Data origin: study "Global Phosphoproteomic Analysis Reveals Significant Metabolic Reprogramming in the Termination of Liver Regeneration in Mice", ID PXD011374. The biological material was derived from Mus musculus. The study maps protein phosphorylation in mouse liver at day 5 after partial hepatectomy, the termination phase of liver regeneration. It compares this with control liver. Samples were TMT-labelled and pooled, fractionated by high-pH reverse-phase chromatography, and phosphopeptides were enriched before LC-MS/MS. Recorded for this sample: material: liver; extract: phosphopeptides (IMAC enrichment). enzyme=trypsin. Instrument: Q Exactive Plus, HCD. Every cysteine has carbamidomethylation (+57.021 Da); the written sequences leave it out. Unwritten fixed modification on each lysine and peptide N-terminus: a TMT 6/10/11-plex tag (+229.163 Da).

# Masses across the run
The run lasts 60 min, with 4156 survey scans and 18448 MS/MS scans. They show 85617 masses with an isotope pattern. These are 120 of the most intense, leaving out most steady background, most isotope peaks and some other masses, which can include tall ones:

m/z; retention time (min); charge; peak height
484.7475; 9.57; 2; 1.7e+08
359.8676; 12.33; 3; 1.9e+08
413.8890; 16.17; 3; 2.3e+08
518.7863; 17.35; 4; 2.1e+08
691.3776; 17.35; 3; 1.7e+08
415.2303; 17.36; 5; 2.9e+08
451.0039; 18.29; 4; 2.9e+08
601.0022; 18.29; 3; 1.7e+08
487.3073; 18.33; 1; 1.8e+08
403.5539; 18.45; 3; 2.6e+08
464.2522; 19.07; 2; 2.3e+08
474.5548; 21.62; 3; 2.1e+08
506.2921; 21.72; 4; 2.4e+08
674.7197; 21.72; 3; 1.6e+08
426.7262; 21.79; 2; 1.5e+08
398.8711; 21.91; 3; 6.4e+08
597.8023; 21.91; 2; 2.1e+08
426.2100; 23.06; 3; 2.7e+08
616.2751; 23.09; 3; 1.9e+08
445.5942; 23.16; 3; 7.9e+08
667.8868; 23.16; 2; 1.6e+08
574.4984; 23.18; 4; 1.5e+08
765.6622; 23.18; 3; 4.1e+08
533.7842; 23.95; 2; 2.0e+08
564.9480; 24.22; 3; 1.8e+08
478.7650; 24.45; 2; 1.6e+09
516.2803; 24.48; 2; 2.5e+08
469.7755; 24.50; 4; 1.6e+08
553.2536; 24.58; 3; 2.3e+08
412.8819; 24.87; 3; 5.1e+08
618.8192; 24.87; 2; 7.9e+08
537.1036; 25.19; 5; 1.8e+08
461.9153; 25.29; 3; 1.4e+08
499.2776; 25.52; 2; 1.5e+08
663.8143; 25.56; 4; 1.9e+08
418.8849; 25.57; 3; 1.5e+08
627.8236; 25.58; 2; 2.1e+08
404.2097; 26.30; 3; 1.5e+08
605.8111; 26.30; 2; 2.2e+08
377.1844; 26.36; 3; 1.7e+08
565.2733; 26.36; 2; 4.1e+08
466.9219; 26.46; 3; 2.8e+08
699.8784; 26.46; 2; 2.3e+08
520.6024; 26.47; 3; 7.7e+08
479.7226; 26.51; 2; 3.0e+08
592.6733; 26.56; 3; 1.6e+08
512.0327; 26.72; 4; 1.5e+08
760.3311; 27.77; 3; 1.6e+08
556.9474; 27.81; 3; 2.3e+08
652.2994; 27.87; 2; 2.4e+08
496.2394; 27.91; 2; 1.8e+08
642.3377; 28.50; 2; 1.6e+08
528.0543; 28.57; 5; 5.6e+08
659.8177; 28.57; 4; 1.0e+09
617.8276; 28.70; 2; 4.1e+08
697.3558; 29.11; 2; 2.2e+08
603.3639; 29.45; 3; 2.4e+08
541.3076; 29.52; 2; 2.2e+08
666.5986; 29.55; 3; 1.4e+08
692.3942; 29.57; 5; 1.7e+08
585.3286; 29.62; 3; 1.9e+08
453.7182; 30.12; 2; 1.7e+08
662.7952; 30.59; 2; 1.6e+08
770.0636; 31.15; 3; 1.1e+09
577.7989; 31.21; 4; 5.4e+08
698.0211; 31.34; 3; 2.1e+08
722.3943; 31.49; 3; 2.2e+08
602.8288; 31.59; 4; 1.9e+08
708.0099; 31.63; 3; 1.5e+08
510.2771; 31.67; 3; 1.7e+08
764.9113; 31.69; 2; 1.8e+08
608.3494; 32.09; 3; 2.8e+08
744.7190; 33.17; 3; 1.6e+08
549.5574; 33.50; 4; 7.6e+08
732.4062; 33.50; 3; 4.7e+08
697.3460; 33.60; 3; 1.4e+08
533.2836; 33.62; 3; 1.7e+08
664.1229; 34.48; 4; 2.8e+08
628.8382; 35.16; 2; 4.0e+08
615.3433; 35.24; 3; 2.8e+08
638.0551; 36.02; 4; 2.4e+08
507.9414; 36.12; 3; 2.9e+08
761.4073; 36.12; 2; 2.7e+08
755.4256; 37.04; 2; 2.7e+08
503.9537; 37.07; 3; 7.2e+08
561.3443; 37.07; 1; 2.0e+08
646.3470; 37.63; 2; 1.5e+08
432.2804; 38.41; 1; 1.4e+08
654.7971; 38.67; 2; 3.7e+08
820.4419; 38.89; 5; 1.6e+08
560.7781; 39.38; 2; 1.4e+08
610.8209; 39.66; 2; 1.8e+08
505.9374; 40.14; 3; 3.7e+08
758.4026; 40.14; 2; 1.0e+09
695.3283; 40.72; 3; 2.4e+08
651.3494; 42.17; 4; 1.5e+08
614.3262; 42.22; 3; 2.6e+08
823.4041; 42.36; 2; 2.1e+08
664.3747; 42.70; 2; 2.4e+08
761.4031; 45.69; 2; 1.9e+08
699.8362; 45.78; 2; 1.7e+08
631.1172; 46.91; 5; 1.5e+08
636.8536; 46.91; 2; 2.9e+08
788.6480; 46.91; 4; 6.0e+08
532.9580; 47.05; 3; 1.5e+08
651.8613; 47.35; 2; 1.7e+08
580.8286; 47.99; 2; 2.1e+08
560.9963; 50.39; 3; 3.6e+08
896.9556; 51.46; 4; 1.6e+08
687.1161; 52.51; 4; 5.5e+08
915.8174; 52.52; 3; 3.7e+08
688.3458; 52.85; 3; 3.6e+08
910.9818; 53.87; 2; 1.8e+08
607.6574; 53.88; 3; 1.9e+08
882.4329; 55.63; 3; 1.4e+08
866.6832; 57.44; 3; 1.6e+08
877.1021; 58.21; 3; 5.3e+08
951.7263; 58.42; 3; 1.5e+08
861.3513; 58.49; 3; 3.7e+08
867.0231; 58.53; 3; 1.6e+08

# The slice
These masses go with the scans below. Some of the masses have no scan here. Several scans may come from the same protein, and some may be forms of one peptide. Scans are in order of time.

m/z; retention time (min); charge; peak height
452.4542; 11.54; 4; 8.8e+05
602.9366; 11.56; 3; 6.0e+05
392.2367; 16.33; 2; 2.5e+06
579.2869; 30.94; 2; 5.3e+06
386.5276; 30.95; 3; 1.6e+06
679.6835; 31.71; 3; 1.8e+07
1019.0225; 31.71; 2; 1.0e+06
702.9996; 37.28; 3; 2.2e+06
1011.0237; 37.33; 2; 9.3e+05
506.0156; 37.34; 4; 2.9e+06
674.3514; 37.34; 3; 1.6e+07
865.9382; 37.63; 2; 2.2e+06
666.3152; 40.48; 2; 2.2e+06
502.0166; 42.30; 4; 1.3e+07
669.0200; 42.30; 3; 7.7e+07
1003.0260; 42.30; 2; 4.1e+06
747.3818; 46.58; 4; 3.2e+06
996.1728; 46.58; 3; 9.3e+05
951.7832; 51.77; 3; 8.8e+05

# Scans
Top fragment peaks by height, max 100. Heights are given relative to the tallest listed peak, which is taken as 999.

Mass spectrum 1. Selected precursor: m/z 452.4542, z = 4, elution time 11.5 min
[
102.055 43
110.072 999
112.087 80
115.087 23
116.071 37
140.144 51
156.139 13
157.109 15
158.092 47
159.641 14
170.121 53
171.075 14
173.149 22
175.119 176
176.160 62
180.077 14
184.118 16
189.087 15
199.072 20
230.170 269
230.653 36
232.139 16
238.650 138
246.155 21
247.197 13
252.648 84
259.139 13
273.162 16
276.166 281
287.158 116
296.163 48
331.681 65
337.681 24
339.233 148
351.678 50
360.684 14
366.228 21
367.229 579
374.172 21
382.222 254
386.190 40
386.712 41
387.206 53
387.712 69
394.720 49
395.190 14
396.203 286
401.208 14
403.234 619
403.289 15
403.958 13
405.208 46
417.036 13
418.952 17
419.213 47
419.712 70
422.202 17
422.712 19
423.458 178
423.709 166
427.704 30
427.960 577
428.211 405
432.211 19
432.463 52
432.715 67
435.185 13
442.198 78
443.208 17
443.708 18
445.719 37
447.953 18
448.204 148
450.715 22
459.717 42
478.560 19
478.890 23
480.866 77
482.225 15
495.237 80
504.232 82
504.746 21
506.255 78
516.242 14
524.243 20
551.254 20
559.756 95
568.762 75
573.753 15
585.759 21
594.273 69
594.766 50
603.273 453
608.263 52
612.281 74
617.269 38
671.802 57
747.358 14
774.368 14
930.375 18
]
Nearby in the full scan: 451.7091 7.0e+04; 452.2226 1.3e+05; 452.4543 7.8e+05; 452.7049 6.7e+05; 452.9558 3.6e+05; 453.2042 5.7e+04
Putative peptide: HHSES(ph)EERTETR (60%); HHS(ph)ESEERTETR (40%)
The site of the modification is ambiguous.
Annotation (best match):
102.055  imm E
110.072  imm H
112.087  imm R-NH3
157.109  y1-H2O
158.092  y1-NH3
175.119  y1
184.118  b1++
230.170  tag ion
252.648  b2++
259.139  y2-NH3
276.166  y2
287.158  b3-H2O++
296.163  b3++
331.681  y5++
339.233  a1
351.678  b4-H2O++
360.684  b4++
367.229  b1
395.190  b5-H3PO4++
396.203  y6++
405.208  y3
427.960  precursor-H3PO4++++
428.211  precursor-H3PO4++++ isotope
447.953  precursor-H2O++++
448.204  precursor-NH3++++
459.717  b6-H3PO4++
480.866  y11+++
495.237  y8-H3PO4++
506.255  y4
516.242  int EERT
524.243  b7-H3PO4++
559.756  y9-H3PO4++
603.273  y10-H3PO4++
671.802  y11-H3PO4++
774.368  y6-NH3

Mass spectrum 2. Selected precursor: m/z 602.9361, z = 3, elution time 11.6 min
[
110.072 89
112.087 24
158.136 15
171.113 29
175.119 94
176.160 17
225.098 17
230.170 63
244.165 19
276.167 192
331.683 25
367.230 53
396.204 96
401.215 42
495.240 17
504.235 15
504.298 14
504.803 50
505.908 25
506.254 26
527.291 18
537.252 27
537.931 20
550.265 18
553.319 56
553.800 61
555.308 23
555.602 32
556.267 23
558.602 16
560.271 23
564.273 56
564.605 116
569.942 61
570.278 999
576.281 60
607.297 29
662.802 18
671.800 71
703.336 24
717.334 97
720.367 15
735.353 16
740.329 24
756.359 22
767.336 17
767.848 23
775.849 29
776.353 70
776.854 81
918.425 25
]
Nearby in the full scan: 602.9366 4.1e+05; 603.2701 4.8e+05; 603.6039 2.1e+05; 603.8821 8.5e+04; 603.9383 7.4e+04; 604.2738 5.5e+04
Putative peptide: HHSES(ph)EERTETR (90%); HHS(ph)ESEERTETR (5%)
The site of the modification is ambiguous.
Annotation (best match):
110.072  imm H
112.087  imm R-NH3
175.119  y1
225.098  int HS
230.170  tag ion
276.167  y2
331.683  y5++
367.230  b1
396.204  y6++
495.240  y8-H3PO4++
506.254  y4
570.278  precursor-H3PO4+++
671.800  y11-H3PO4++
717.334  b10-H3PO4++
720.367  b4
918.425  b6-H3PO4

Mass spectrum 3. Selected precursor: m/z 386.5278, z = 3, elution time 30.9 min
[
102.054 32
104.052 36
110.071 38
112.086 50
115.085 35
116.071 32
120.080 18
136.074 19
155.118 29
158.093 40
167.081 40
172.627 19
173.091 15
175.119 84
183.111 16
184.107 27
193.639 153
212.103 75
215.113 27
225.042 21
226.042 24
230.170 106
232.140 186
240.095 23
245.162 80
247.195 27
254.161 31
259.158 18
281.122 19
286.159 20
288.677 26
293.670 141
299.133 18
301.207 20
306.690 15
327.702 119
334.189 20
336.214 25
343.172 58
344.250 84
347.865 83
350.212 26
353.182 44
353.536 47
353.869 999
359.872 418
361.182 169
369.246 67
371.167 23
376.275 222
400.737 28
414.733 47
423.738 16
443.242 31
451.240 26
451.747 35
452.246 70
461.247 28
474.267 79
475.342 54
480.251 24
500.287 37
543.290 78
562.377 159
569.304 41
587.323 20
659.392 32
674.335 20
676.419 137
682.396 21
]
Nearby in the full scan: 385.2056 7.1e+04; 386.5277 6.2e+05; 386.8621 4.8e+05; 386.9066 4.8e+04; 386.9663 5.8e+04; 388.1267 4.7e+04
Putative peptide: RMS(ph)LEGR (99%)
Annotation:
102.054  imm E
104.052  imm M
112.086  imm R-NH3
158.093  y1-NH3
175.119  y1
193.639  b1++
215.113  y2-NH3
230.170  tag ion
232.140  y2
259.158  b2++
293.670  b3-H3PO4++
343.172  y3-H2O
350.212  b4-H3PO4++
353.869  precursor-H3PO4+++
361.182  y3
414.733  b5-H3PO4++
443.242  b6-H3PO4++
474.267  y4
500.287  b2-NH3
543.290  y5-H3PO4
674.335  y6-H3PO4

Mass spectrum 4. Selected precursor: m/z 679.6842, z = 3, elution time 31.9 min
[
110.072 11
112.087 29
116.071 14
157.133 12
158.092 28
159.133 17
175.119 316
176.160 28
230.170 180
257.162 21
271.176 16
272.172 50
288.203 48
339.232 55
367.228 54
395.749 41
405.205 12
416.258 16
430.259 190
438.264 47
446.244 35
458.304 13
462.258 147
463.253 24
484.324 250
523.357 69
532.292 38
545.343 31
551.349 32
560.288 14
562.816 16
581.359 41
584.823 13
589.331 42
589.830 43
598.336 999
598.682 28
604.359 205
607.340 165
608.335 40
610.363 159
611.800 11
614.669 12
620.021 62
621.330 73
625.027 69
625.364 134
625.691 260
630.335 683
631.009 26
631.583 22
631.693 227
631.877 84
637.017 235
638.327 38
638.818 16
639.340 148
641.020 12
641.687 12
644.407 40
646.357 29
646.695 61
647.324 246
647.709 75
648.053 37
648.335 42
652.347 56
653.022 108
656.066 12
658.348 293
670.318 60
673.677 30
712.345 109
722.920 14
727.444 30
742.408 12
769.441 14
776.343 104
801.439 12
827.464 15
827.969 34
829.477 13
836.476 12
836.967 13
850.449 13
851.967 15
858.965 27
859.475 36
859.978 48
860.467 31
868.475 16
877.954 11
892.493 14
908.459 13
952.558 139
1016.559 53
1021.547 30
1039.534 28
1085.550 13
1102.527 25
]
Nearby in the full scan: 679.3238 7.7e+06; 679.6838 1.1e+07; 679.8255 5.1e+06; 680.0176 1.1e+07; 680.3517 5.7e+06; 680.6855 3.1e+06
Putative peptide: HAIM(ox)RS(ph)PQM(ox)VSAIVR (90%)
Annotation:
110.072  imm H
112.087  imm R-NH3
158.092  y1-NH3
175.119  y1
230.170  tag ion
257.162  y2-NH3
339.232  a1
367.228  b1
438.264  b2
458.304  y4
462.258  b6-H3PO4++
523.357  a3
545.343  y5
551.349  b3
638.327  y11-CH4SO++
644.407  y6
648.335  b9-H3PO4++
658.348  precursor-CH4SO+++
670.318  y11++
673.677  precursor-H2O+++
727.444  y7-CH4SO
836.476  b5-H2O
952.558  y9-CH4SO
1016.559  y9

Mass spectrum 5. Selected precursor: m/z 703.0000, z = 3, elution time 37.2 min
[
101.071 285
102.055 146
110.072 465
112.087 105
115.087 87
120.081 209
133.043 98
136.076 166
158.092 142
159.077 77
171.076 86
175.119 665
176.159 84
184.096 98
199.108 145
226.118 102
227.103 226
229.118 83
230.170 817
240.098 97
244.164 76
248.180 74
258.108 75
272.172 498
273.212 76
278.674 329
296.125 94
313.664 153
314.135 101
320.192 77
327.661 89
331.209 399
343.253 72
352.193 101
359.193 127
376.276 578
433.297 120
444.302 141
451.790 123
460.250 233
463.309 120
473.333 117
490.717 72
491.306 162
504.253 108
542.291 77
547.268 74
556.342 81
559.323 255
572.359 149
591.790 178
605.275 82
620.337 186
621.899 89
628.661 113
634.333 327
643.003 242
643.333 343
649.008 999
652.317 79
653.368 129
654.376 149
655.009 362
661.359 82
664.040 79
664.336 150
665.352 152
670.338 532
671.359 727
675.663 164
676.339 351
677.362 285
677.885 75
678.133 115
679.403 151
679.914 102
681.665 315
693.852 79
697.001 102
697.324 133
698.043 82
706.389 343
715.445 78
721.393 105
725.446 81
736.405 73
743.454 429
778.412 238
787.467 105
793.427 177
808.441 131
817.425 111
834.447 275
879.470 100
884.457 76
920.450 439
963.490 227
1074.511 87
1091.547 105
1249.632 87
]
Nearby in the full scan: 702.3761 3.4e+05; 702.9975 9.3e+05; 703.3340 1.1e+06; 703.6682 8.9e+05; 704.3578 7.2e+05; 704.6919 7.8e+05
Putative peptide: RTSM(ox)GGT(ph)QQ(deam)QFVEGVR (80%); RTSM(ox)GGT(ph)QQQ(deam)FVEGVR (5%)
Annotation (best match):
101.071  imm Q
102.055  imm E
112.087  imm R-NH3
120.081  imm F
158.092  y1-NH3
175.119  y1
230.170  tag ion
244.164  b2++
278.674  b3-H2O++
331.209  y3
352.193  b4-H2O++
460.250  y4
542.291  y5-NH3
556.342  b3-H2O
559.323  y5
652.317  b10-H3PO4++
670.338  precursor-H3PO4+++
681.665  precursor-CH4SO+++
697.001  precursor-H2O+++
697.324  precursor-NH3+++
706.389  y6
721.393  b4
778.412  b5
817.425  b6-H2O
834.447  y7
963.490  y8
1091.547  y9

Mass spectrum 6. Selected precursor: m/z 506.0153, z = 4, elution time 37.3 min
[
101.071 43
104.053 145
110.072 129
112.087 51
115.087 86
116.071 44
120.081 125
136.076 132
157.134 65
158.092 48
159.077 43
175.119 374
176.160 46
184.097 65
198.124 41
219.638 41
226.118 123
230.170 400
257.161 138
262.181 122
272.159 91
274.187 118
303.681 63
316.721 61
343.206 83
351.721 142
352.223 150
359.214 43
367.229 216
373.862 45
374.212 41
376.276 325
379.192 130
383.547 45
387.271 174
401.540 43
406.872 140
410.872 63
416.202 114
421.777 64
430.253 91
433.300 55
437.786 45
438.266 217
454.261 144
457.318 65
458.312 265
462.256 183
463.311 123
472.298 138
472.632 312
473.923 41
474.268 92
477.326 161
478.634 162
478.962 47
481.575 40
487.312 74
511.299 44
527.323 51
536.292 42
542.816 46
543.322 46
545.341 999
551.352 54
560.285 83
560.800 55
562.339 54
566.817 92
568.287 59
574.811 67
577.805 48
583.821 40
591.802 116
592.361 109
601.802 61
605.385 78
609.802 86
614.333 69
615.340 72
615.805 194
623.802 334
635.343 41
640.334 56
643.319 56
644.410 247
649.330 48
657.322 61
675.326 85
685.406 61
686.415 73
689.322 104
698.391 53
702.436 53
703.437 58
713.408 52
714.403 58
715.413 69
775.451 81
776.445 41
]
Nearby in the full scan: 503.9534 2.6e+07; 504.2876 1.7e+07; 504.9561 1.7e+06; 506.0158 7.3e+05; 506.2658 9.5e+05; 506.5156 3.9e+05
Compared with scan 4, the neutral mass is about 16.00 Da lighter. The peaks in common include that scan's b1, b2, b3, y1, y4, y5 and y6.
Putative peptide: HAIM(ox)RS(ph)PQMVSAIVR (90%); HAIMRS(ph)PQM(ox)VSAIVR (10%)
The site of the modification is ambiguous.
Annotation (best match):
101.071  imm Q
104.053  imm M
110.072  imm H
112.087  imm R-NH3
158.092  y1-NH3
175.119  y1
219.638  b2++
230.170  tag ion
257.161  y2-NH3
272.159  int SAI
274.187  y2
367.229  b1
387.271  y3
416.202  b8+++
438.266  b2
458.312  y4
462.256  b6-H3PO4++
545.341  y5
551.352  b3
574.811  b8-H3PO4++
623.802  b8++
640.334  b9-H3PO4++
644.410  y6
689.322  b9++
698.391  b4
775.451  y7

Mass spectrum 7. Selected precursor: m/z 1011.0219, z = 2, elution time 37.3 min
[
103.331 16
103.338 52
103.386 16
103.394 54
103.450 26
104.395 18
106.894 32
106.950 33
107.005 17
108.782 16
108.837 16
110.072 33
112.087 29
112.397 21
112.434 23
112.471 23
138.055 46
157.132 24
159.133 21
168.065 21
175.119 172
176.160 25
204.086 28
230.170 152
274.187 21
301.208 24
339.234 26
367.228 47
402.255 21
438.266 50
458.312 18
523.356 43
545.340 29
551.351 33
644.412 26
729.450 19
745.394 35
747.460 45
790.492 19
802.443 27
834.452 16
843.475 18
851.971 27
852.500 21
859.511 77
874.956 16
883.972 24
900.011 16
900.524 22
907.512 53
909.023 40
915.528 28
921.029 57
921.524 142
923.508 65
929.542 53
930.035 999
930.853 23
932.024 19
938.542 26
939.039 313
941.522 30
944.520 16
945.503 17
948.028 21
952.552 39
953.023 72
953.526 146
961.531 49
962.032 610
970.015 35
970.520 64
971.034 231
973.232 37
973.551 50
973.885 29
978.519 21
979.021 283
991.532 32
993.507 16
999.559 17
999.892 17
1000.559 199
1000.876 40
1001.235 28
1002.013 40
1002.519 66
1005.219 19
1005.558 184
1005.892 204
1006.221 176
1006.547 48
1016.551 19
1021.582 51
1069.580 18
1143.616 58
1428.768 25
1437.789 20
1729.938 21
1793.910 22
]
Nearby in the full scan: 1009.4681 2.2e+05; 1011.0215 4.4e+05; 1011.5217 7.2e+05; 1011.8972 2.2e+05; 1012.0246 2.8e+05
The same neutral mass as scan 6, at another charge and at about the same time. Recurring here: scan 6's b1, b2, b3, y1, y2, y4, y5 and y6.
Putative peptide: HAIM(ox)RS(ph)PQMVSAIVR (95%)
Annotation:
110.072  imm H
112.087  imm R-NH3
175.119  y1
230.170  tag ion
274.187  y2
339.234  a1
367.228  b1
438.266  b2
458.312  y4
523.356  a3
545.340  y5
551.351  b3
644.412  y6
790.492  b5-CH4SO
923.508  b6-H3PO4
962.032  precursor-H3PO4++
979.021  precursor-CH4SO++
1000.559  y9
1002.013  precursor-H2O++
1002.519  precursor-H2O++ isotope
1069.580  y10-H3PO4

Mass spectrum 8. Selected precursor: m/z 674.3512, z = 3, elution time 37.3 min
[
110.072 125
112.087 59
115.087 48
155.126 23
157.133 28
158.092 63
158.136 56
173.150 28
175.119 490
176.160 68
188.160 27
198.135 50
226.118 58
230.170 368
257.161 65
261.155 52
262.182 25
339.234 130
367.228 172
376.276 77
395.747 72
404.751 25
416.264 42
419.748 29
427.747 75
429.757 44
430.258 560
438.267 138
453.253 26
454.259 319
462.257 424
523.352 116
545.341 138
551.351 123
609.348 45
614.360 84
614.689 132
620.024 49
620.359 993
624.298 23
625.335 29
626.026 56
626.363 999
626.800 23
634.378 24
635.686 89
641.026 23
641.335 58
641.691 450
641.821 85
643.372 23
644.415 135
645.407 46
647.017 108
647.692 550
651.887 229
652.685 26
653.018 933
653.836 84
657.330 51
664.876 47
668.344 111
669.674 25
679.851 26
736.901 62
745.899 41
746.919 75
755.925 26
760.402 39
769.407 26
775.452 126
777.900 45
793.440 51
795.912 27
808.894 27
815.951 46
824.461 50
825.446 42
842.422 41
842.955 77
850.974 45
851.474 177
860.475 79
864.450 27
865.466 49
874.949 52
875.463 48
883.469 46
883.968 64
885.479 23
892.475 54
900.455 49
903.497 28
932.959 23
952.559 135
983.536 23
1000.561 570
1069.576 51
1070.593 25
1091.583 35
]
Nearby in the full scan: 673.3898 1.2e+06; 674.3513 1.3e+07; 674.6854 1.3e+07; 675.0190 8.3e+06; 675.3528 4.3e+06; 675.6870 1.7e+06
Same neutral mass as scan 6, in a different charge state and at about the same time. The peaks in common include that scan's b1, b2, b3, y1, y5, y6 and y7.
Putative peptide: HAIM(ox)RS(ph)PQMVSAIVR (99%)
Annotation:
110.072  imm H
112.087  imm R-NH3
158.092  y1-NH3
175.119  y1
230.170  tag ion
257.161  y2-NH3
339.234  a1
367.228  b1
427.747  b5++
438.267  b2
462.257  b6-H3PO4++
523.352  a3
545.341  y5
551.351  b3
641.691  precursor-H3PO4+++
644.415  y6
653.018  precursor-CH4SO+++
668.344  precursor-H2O+++
775.452  y7
825.446  b13-H3PO4++
983.536  y9-NH3
1000.561  y9
1069.576  y10-H3PO4

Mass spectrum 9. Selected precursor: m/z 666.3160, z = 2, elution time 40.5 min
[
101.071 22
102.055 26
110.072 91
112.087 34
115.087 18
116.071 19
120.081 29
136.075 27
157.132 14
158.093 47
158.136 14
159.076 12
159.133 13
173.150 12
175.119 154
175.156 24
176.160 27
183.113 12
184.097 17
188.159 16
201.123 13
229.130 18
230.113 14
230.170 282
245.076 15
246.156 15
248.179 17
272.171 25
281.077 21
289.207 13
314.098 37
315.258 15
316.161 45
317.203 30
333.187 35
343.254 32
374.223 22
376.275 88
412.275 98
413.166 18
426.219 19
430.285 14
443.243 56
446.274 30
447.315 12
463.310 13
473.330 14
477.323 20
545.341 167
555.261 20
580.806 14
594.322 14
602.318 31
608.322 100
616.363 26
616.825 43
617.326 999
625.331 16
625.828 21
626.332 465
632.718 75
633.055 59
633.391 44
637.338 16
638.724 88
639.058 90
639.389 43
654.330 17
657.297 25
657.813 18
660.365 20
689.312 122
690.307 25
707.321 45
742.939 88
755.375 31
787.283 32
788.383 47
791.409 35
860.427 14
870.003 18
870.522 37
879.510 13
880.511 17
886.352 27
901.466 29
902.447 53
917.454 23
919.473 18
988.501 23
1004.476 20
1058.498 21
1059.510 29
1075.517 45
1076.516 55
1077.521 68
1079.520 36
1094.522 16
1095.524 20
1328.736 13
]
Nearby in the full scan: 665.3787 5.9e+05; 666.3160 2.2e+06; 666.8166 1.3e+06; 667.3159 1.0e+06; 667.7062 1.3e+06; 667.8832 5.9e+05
Putative peptide: SGS(ph)MDVISAR (99%)
Annotation:
112.087  imm R-NH3
158.093  y1-NH3
159.076  int SA
175.119  y1
183.113  int IS-H2O
201.123  int IS
229.130  y2-NH3
230.170  tag ion
246.156  y2
289.207  a1
316.161  y3-NH3
317.203  b1
333.187  y3
374.223  b2
443.243  b3-H3PO4
446.274  y4
545.341  y5
617.326  precursor-H3PO4++
657.297  precursor-H2O++
657.813  precursor-NH3++
660.365  y6
689.312  b5-H3PO4
787.283  b5
788.383  b6-H3PO4
791.409  y7
860.427  y8-H3PO4
886.352  b6
901.466  b7-H3PO4
917.454  y9-H3PO4
988.501  b8-H3PO4

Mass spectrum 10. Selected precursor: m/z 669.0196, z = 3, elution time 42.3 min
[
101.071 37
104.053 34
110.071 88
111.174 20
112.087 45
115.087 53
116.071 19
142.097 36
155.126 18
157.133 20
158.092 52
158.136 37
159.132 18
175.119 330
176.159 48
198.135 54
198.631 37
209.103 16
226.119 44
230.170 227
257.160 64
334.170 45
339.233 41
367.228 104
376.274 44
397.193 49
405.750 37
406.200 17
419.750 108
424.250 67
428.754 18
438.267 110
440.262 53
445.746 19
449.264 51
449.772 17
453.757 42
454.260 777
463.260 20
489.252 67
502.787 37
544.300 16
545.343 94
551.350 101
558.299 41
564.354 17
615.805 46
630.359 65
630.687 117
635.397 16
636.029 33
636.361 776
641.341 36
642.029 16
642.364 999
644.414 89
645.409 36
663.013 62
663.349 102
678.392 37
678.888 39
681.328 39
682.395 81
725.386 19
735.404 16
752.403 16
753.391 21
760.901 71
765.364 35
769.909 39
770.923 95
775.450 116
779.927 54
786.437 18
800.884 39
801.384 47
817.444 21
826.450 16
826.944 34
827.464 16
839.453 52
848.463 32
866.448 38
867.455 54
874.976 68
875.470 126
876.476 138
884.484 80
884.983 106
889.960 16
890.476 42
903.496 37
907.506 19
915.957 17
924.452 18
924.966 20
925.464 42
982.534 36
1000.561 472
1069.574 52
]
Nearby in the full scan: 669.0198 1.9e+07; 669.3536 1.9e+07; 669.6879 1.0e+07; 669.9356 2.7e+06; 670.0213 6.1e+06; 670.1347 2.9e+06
Compared with scan 7, the neutral mass is about 15.99 Da lighter. The peaks in common include scan 7's b1, b2, b3, y1, y5, y6 and y9.
Putative peptide: HAIMRS(ph)PQMVSAIVR (99%)
Annotation:
101.071  imm Q
104.053  imm M
110.071  imm H
112.087  imm R-NH3
158.092  y1-NH3
175.119  y1
226.119  int PQ
230.170  tag ion
257.160  y2-NH3
339.233  a1
367.228  b1
419.750  b5++
438.267  b2
454.260  b6-H3PO4++
502.787  b7-H3PO4++
545.343  y5
551.350  b3
615.805  b8++
636.361  precursor-H3PO4+++
644.414  y6
663.013  precursor-H2O+++
663.349  precursor-NH3+++
681.328  b9++
682.395  b4
725.386  b11-H3PO4++
735.404  y13-H3PO4++
760.901  b12-H3PO4++
765.364  b11-H2O++
770.923  y14-H3PO4++
775.450  y7
800.884  b12-H2O++
801.384  b12-NH3++
817.444  b13-H3PO4++
866.448  b13++
903.496  y8
907.506  b6-H3PO4
915.957  b14++
982.534  y9-H2O
1000.561  y9
1069.574  y10-H3PO4

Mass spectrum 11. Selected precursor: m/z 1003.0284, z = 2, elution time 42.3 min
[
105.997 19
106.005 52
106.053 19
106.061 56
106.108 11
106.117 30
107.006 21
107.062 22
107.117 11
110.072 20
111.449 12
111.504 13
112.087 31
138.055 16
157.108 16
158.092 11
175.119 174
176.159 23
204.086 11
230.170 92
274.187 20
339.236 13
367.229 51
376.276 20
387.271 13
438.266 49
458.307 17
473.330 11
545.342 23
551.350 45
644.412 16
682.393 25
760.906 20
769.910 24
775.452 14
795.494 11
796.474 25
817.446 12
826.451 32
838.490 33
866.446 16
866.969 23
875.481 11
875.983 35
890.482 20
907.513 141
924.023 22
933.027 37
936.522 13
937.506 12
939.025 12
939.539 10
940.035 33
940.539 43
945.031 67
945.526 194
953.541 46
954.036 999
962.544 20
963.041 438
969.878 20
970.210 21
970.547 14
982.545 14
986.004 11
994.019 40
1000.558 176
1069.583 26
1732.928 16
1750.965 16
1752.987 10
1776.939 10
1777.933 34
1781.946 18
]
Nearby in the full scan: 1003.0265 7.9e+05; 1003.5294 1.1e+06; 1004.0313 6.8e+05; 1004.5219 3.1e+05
The same neutral mass as scan 10, at another charge and at about the same time. Recurring here: scan 10's b2, b3, b4, y1, y5, y6, y7 and y9.
Putative peptide: HAIMRS(ph)PQMVSAIVR (99%)
Annotation:
110.072  imm H
112.087  imm R-NH3
157.108  y1-H2O
158.092  y1-NH3
175.119  y1
230.170  tag ion
274.187  y2
339.236  a1
367.229  b1
387.271  y3
438.266  b2
458.307  y4
545.342  y5
551.350  b3
644.412  y6
682.393  b4
760.906  b12-H3PO4++
775.452  y7
817.446  b13-H3PO4++
838.490  b5
907.513  b6-H3PO4
954.036  precursor-H3PO4++
982.545  y9-H2O
994.019  precursor-H2O++
1000.558  y9
1069.583  y10-H3PO4

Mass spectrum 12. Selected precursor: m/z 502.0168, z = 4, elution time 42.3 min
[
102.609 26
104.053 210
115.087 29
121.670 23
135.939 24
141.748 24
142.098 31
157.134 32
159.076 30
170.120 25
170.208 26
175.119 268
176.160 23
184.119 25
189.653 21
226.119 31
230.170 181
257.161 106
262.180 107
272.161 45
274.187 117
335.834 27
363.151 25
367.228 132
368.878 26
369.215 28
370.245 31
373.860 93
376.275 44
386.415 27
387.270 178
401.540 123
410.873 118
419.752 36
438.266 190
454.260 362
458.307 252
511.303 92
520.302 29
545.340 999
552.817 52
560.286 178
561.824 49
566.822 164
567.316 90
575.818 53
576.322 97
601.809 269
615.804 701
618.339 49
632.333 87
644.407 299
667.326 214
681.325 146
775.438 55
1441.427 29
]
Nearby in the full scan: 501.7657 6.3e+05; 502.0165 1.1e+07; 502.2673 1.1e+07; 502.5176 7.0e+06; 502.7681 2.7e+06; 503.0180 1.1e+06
The same neutral mass as scan 10, at another charge and at about the same time. Recurring here: that scan's b1, b2, b5++, b8++, b9++, y1, y5 and y6.
Putative peptide: HAIMRS(ph)PQMVSAIVR (99%)
Annotation:
104.053  imm M
159.076  int SA
175.119  y1
184.119  b1++
226.119  int PQ
230.170  tag ion
257.161  y2-NH3
272.161  int SAI
274.187  y2
335.834  b6+++
367.228  b1
370.245  y3-NH3
387.270  y3
410.873  b8+++
419.752  b5++
438.266  b2
454.260  b6-H3PO4++
458.307  y4
545.340  y5
566.822  b8-H3PO4++
615.804  b8++
632.333  b9-H3PO4++
644.407  y6
681.325  b9++

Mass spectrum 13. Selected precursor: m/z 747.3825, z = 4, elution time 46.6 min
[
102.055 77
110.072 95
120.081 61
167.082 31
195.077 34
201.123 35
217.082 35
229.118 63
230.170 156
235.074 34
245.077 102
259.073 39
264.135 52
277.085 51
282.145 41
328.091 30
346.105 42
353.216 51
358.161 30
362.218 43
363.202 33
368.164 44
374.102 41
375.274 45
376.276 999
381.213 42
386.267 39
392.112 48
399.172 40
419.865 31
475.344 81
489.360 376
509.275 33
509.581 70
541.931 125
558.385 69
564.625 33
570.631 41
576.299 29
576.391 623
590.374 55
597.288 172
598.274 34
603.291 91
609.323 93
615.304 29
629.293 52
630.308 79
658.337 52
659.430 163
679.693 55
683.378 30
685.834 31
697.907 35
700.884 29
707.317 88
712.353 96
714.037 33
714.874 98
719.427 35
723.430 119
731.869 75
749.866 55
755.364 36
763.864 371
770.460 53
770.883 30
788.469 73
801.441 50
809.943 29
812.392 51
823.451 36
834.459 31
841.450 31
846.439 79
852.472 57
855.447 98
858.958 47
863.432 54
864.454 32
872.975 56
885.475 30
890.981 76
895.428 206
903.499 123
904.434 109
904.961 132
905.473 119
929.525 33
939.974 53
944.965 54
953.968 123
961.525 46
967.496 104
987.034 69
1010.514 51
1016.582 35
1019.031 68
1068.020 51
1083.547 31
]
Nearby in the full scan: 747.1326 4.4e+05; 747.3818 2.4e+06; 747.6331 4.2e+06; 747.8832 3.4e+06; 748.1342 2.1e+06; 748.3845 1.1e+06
Putative peptide: RM(ox)S(ph)LEGREELPPSVLDEM(ox)SLK (99%)
Annotation:
102.055  imm E
201.123  int SL
217.082  int DE-CO
229.118  int LD
230.170  tag ion
235.074  int M(ox)S
245.077  int DE
259.073  int EM(ox)-H2O
264.135  int PPS-H2O
277.085  int EM(ox)
282.145  int PPS
353.216  y4-H2O++
358.161  int LDE
362.218  y4++
374.102  int DEM(ox)-H2O
376.276  y1
381.213  int PPSV
386.267  b1
392.112  int DEM(ox)
489.360  y2
509.581  b10+++
541.931  b11+++
558.385  y3-H2O
576.391  y3
603.291  b13+++
609.323  int PPSVLD
658.337  b9-H3PO4++
659.430  y4-CH4SO
707.317  b9++
712.353  b16+++
714.874  b10-H3PO4++
723.430  y4
755.364  b17+++
763.864  b10++
788.469  y5-CH4SO
812.392  b11++
834.459  y5-H2O
852.472  y5
855.447  b13-H3PO4++
895.428  b13-H2O++
903.499  y6-CH4SO
904.434  b13++
944.965  b14-H2O++
953.968  b14++
961.525  b15-H3PO4++
967.496  y6
1010.514  b15++
1016.582  y7-CH4SO
1019.031  b16-H3PO4++
1068.020  b16++
1083.547  b17-H3PO4++

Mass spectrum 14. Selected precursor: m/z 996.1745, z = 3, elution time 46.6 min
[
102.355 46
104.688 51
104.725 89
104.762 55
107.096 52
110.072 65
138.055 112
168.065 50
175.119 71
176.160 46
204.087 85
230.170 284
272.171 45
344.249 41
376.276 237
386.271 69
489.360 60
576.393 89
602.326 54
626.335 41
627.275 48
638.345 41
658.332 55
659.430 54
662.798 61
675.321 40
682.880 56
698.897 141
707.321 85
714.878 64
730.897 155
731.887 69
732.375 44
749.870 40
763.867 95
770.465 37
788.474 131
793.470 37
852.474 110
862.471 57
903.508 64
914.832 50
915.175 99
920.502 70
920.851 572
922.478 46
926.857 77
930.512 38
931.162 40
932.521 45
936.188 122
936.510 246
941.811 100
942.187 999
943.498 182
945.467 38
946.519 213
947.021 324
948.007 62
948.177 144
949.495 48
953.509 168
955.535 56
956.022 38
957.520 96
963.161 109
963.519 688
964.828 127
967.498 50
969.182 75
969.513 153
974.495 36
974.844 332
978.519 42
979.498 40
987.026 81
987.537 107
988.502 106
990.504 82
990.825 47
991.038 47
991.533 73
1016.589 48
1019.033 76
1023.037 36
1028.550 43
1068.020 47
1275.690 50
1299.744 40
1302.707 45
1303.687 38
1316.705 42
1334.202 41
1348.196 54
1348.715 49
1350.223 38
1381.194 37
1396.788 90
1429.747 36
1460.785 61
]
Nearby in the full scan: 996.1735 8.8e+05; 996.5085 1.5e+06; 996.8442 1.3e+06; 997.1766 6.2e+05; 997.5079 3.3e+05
Same neutral mass as scan 13, at another charge and at about the same time. The peaks in common include that scan's b9++, b10++, b16++, y1, y2, y3, y5 and y6.
Putative peptide: RM(ox)S(ph)LEGREELPPSVLDEM(ox)SLK (99%)
Annotation:
230.170  tag ion
376.276  y1
386.271  b1
489.360  y2
576.393  y3
602.326  b3-H3PO4
658.332  b9-H3PO4++
659.430  y4-CH4SO
698.897  y11-CH4SO++
707.321  b9++
714.878  b10-H3PO4++
730.897  y11++
763.867  b10++
788.474  y5-CH4SO
852.474  y5
949.495  y6-H2O
963.519  precursor-H3PO4+++
967.498  y6
974.844  precursor-CH4SO+++
990.504  precursor-NH3+++
991.038  y16-CH4SO++
991.533  y16-CH4SO++ isotope
1016.589  y7-CH4SO
1019.033  b16-H3PO4++
1023.037  y16++
1068.020  b16++
1299.744  y10-CH4SO
1396.788  y11-CH4SO
1460.785  y11

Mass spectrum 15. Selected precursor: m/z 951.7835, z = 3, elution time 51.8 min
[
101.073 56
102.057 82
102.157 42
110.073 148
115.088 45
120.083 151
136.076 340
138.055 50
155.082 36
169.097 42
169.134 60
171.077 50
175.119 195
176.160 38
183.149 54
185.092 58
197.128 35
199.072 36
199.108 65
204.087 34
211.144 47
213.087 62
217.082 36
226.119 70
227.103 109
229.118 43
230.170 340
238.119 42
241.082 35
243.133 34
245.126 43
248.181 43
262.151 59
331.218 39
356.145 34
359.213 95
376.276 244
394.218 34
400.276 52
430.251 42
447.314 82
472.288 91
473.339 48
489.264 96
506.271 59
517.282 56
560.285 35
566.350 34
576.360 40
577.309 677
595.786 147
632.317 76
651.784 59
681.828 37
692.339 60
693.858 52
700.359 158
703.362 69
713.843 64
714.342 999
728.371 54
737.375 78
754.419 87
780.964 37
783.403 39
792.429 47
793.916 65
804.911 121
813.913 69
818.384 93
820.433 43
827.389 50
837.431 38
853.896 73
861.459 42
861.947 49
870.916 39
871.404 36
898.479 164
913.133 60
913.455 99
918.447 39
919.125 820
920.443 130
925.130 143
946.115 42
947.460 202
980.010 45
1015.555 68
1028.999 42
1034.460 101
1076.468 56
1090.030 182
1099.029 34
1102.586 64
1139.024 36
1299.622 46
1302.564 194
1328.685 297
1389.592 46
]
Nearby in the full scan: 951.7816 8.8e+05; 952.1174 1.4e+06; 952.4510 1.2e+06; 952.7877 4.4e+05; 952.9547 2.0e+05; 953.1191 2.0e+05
Putative peptide: EASWSEDRPGT(ph)PESPLLDAPFSR (99%)
Annotation:
120.083  imm F
155.082  int PG
169.097  int AP
175.119  y1
183.149  int PL-CO
185.092  int SP
199.072  int SE-H2O
199.108  int PE-CO
211.144  int PL
217.082  int SE
227.103  int PE
229.118  int LD
230.170  tag ion
245.126  y2-NH3
262.151  y2
331.218  a1
359.213  b1
430.251  b2
506.271  y4
517.282  b3
560.285  y5-NH3
577.309  y5
595.786  b8++
692.339  y6
703.362  b4
714.342  b11-H3PO4++
783.403  y15-H3PO4++
827.389  b13-H3PO4++
861.459  y16-H3PO4++
919.125  precursor-H3PO4+++
946.115  precursor-NH3+++
1015.555  y9
1034.460  b7
1090.030  b18-H3PO4++
1102.586  y10
1139.024  b18++
1328.685  y12

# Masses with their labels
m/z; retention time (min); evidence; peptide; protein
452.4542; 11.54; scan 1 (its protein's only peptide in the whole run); HHSES(ph)EERTETR (site uncertain); Ddx50 (rests on one peptide)
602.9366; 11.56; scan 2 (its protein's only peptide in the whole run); HHSES(ph)EERTETR (site uncertain); Ddx50 (rests on one peptide)
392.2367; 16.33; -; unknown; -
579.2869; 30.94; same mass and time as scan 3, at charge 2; RMS(ph)LEGR; Casp8
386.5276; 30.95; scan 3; RMS(ph)LEGR; Casp8
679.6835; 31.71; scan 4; HAIM(ox)RS(ph)PQM(ox)VSAIVR; Ctnnb1
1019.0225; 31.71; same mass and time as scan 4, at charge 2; HAIM(ox)RS(ph)PQM(ox)VSAIVR; Ctnnb1
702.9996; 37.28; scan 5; RTSM(ox)GGT(ph)QQ(deam)QFVEGVR (uncertain); Ctnnb1
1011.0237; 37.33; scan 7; HAIM(ox)RS(ph)PQMVSAIVR; Ctnnb1
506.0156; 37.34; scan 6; HAIM(ox)RS(ph)PQMVSAIVR (site uncertain); Ctnnb1
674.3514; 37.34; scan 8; HAIM(ox)RS(ph)PQMVSAIVR; Ctnnb1
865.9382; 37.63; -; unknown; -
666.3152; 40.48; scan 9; SGS(ph)MDVISAR; Shroom3
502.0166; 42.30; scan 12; HAIMRS(ph)PQMVSAIVR; Ctnnb1
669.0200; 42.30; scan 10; HAIMRS(ph)PQMVSAIVR; Ctnnb1
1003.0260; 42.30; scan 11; HAIMRS(ph)PQMVSAIVR; Ctnnb1
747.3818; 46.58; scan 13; RM(ox)S(ph)LEGREELPPSVLDEM(ox)SLK; Casp8
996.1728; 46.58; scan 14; RM(ox)S(ph)LEGREELPPSVLDEM(ox)SLK; Casp8
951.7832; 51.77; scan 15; EASWSEDRPGT(ph)PESPLLDAPFSR; Shroom3

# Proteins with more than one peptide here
- Scans 3, 13 and 14: 2 peptides of Caspase-8 (Casp8, O89110). These scans cover residues 186-206 of its 480 residues.
- Scans 4, 5, 6, 7, 8, 10, 11 and 12: 2 peptides of Catenin beta-1 (Ctnnb1, Q02248). These scans cover residues 186-200 and 550-565 of its 781 residues.
- Scans 9 and 15: 2 peptides of Protein Shroom3 (Shroom3, Q9QXN0). These scans cover residues 283-292 and 899-921 of its 1986 residues.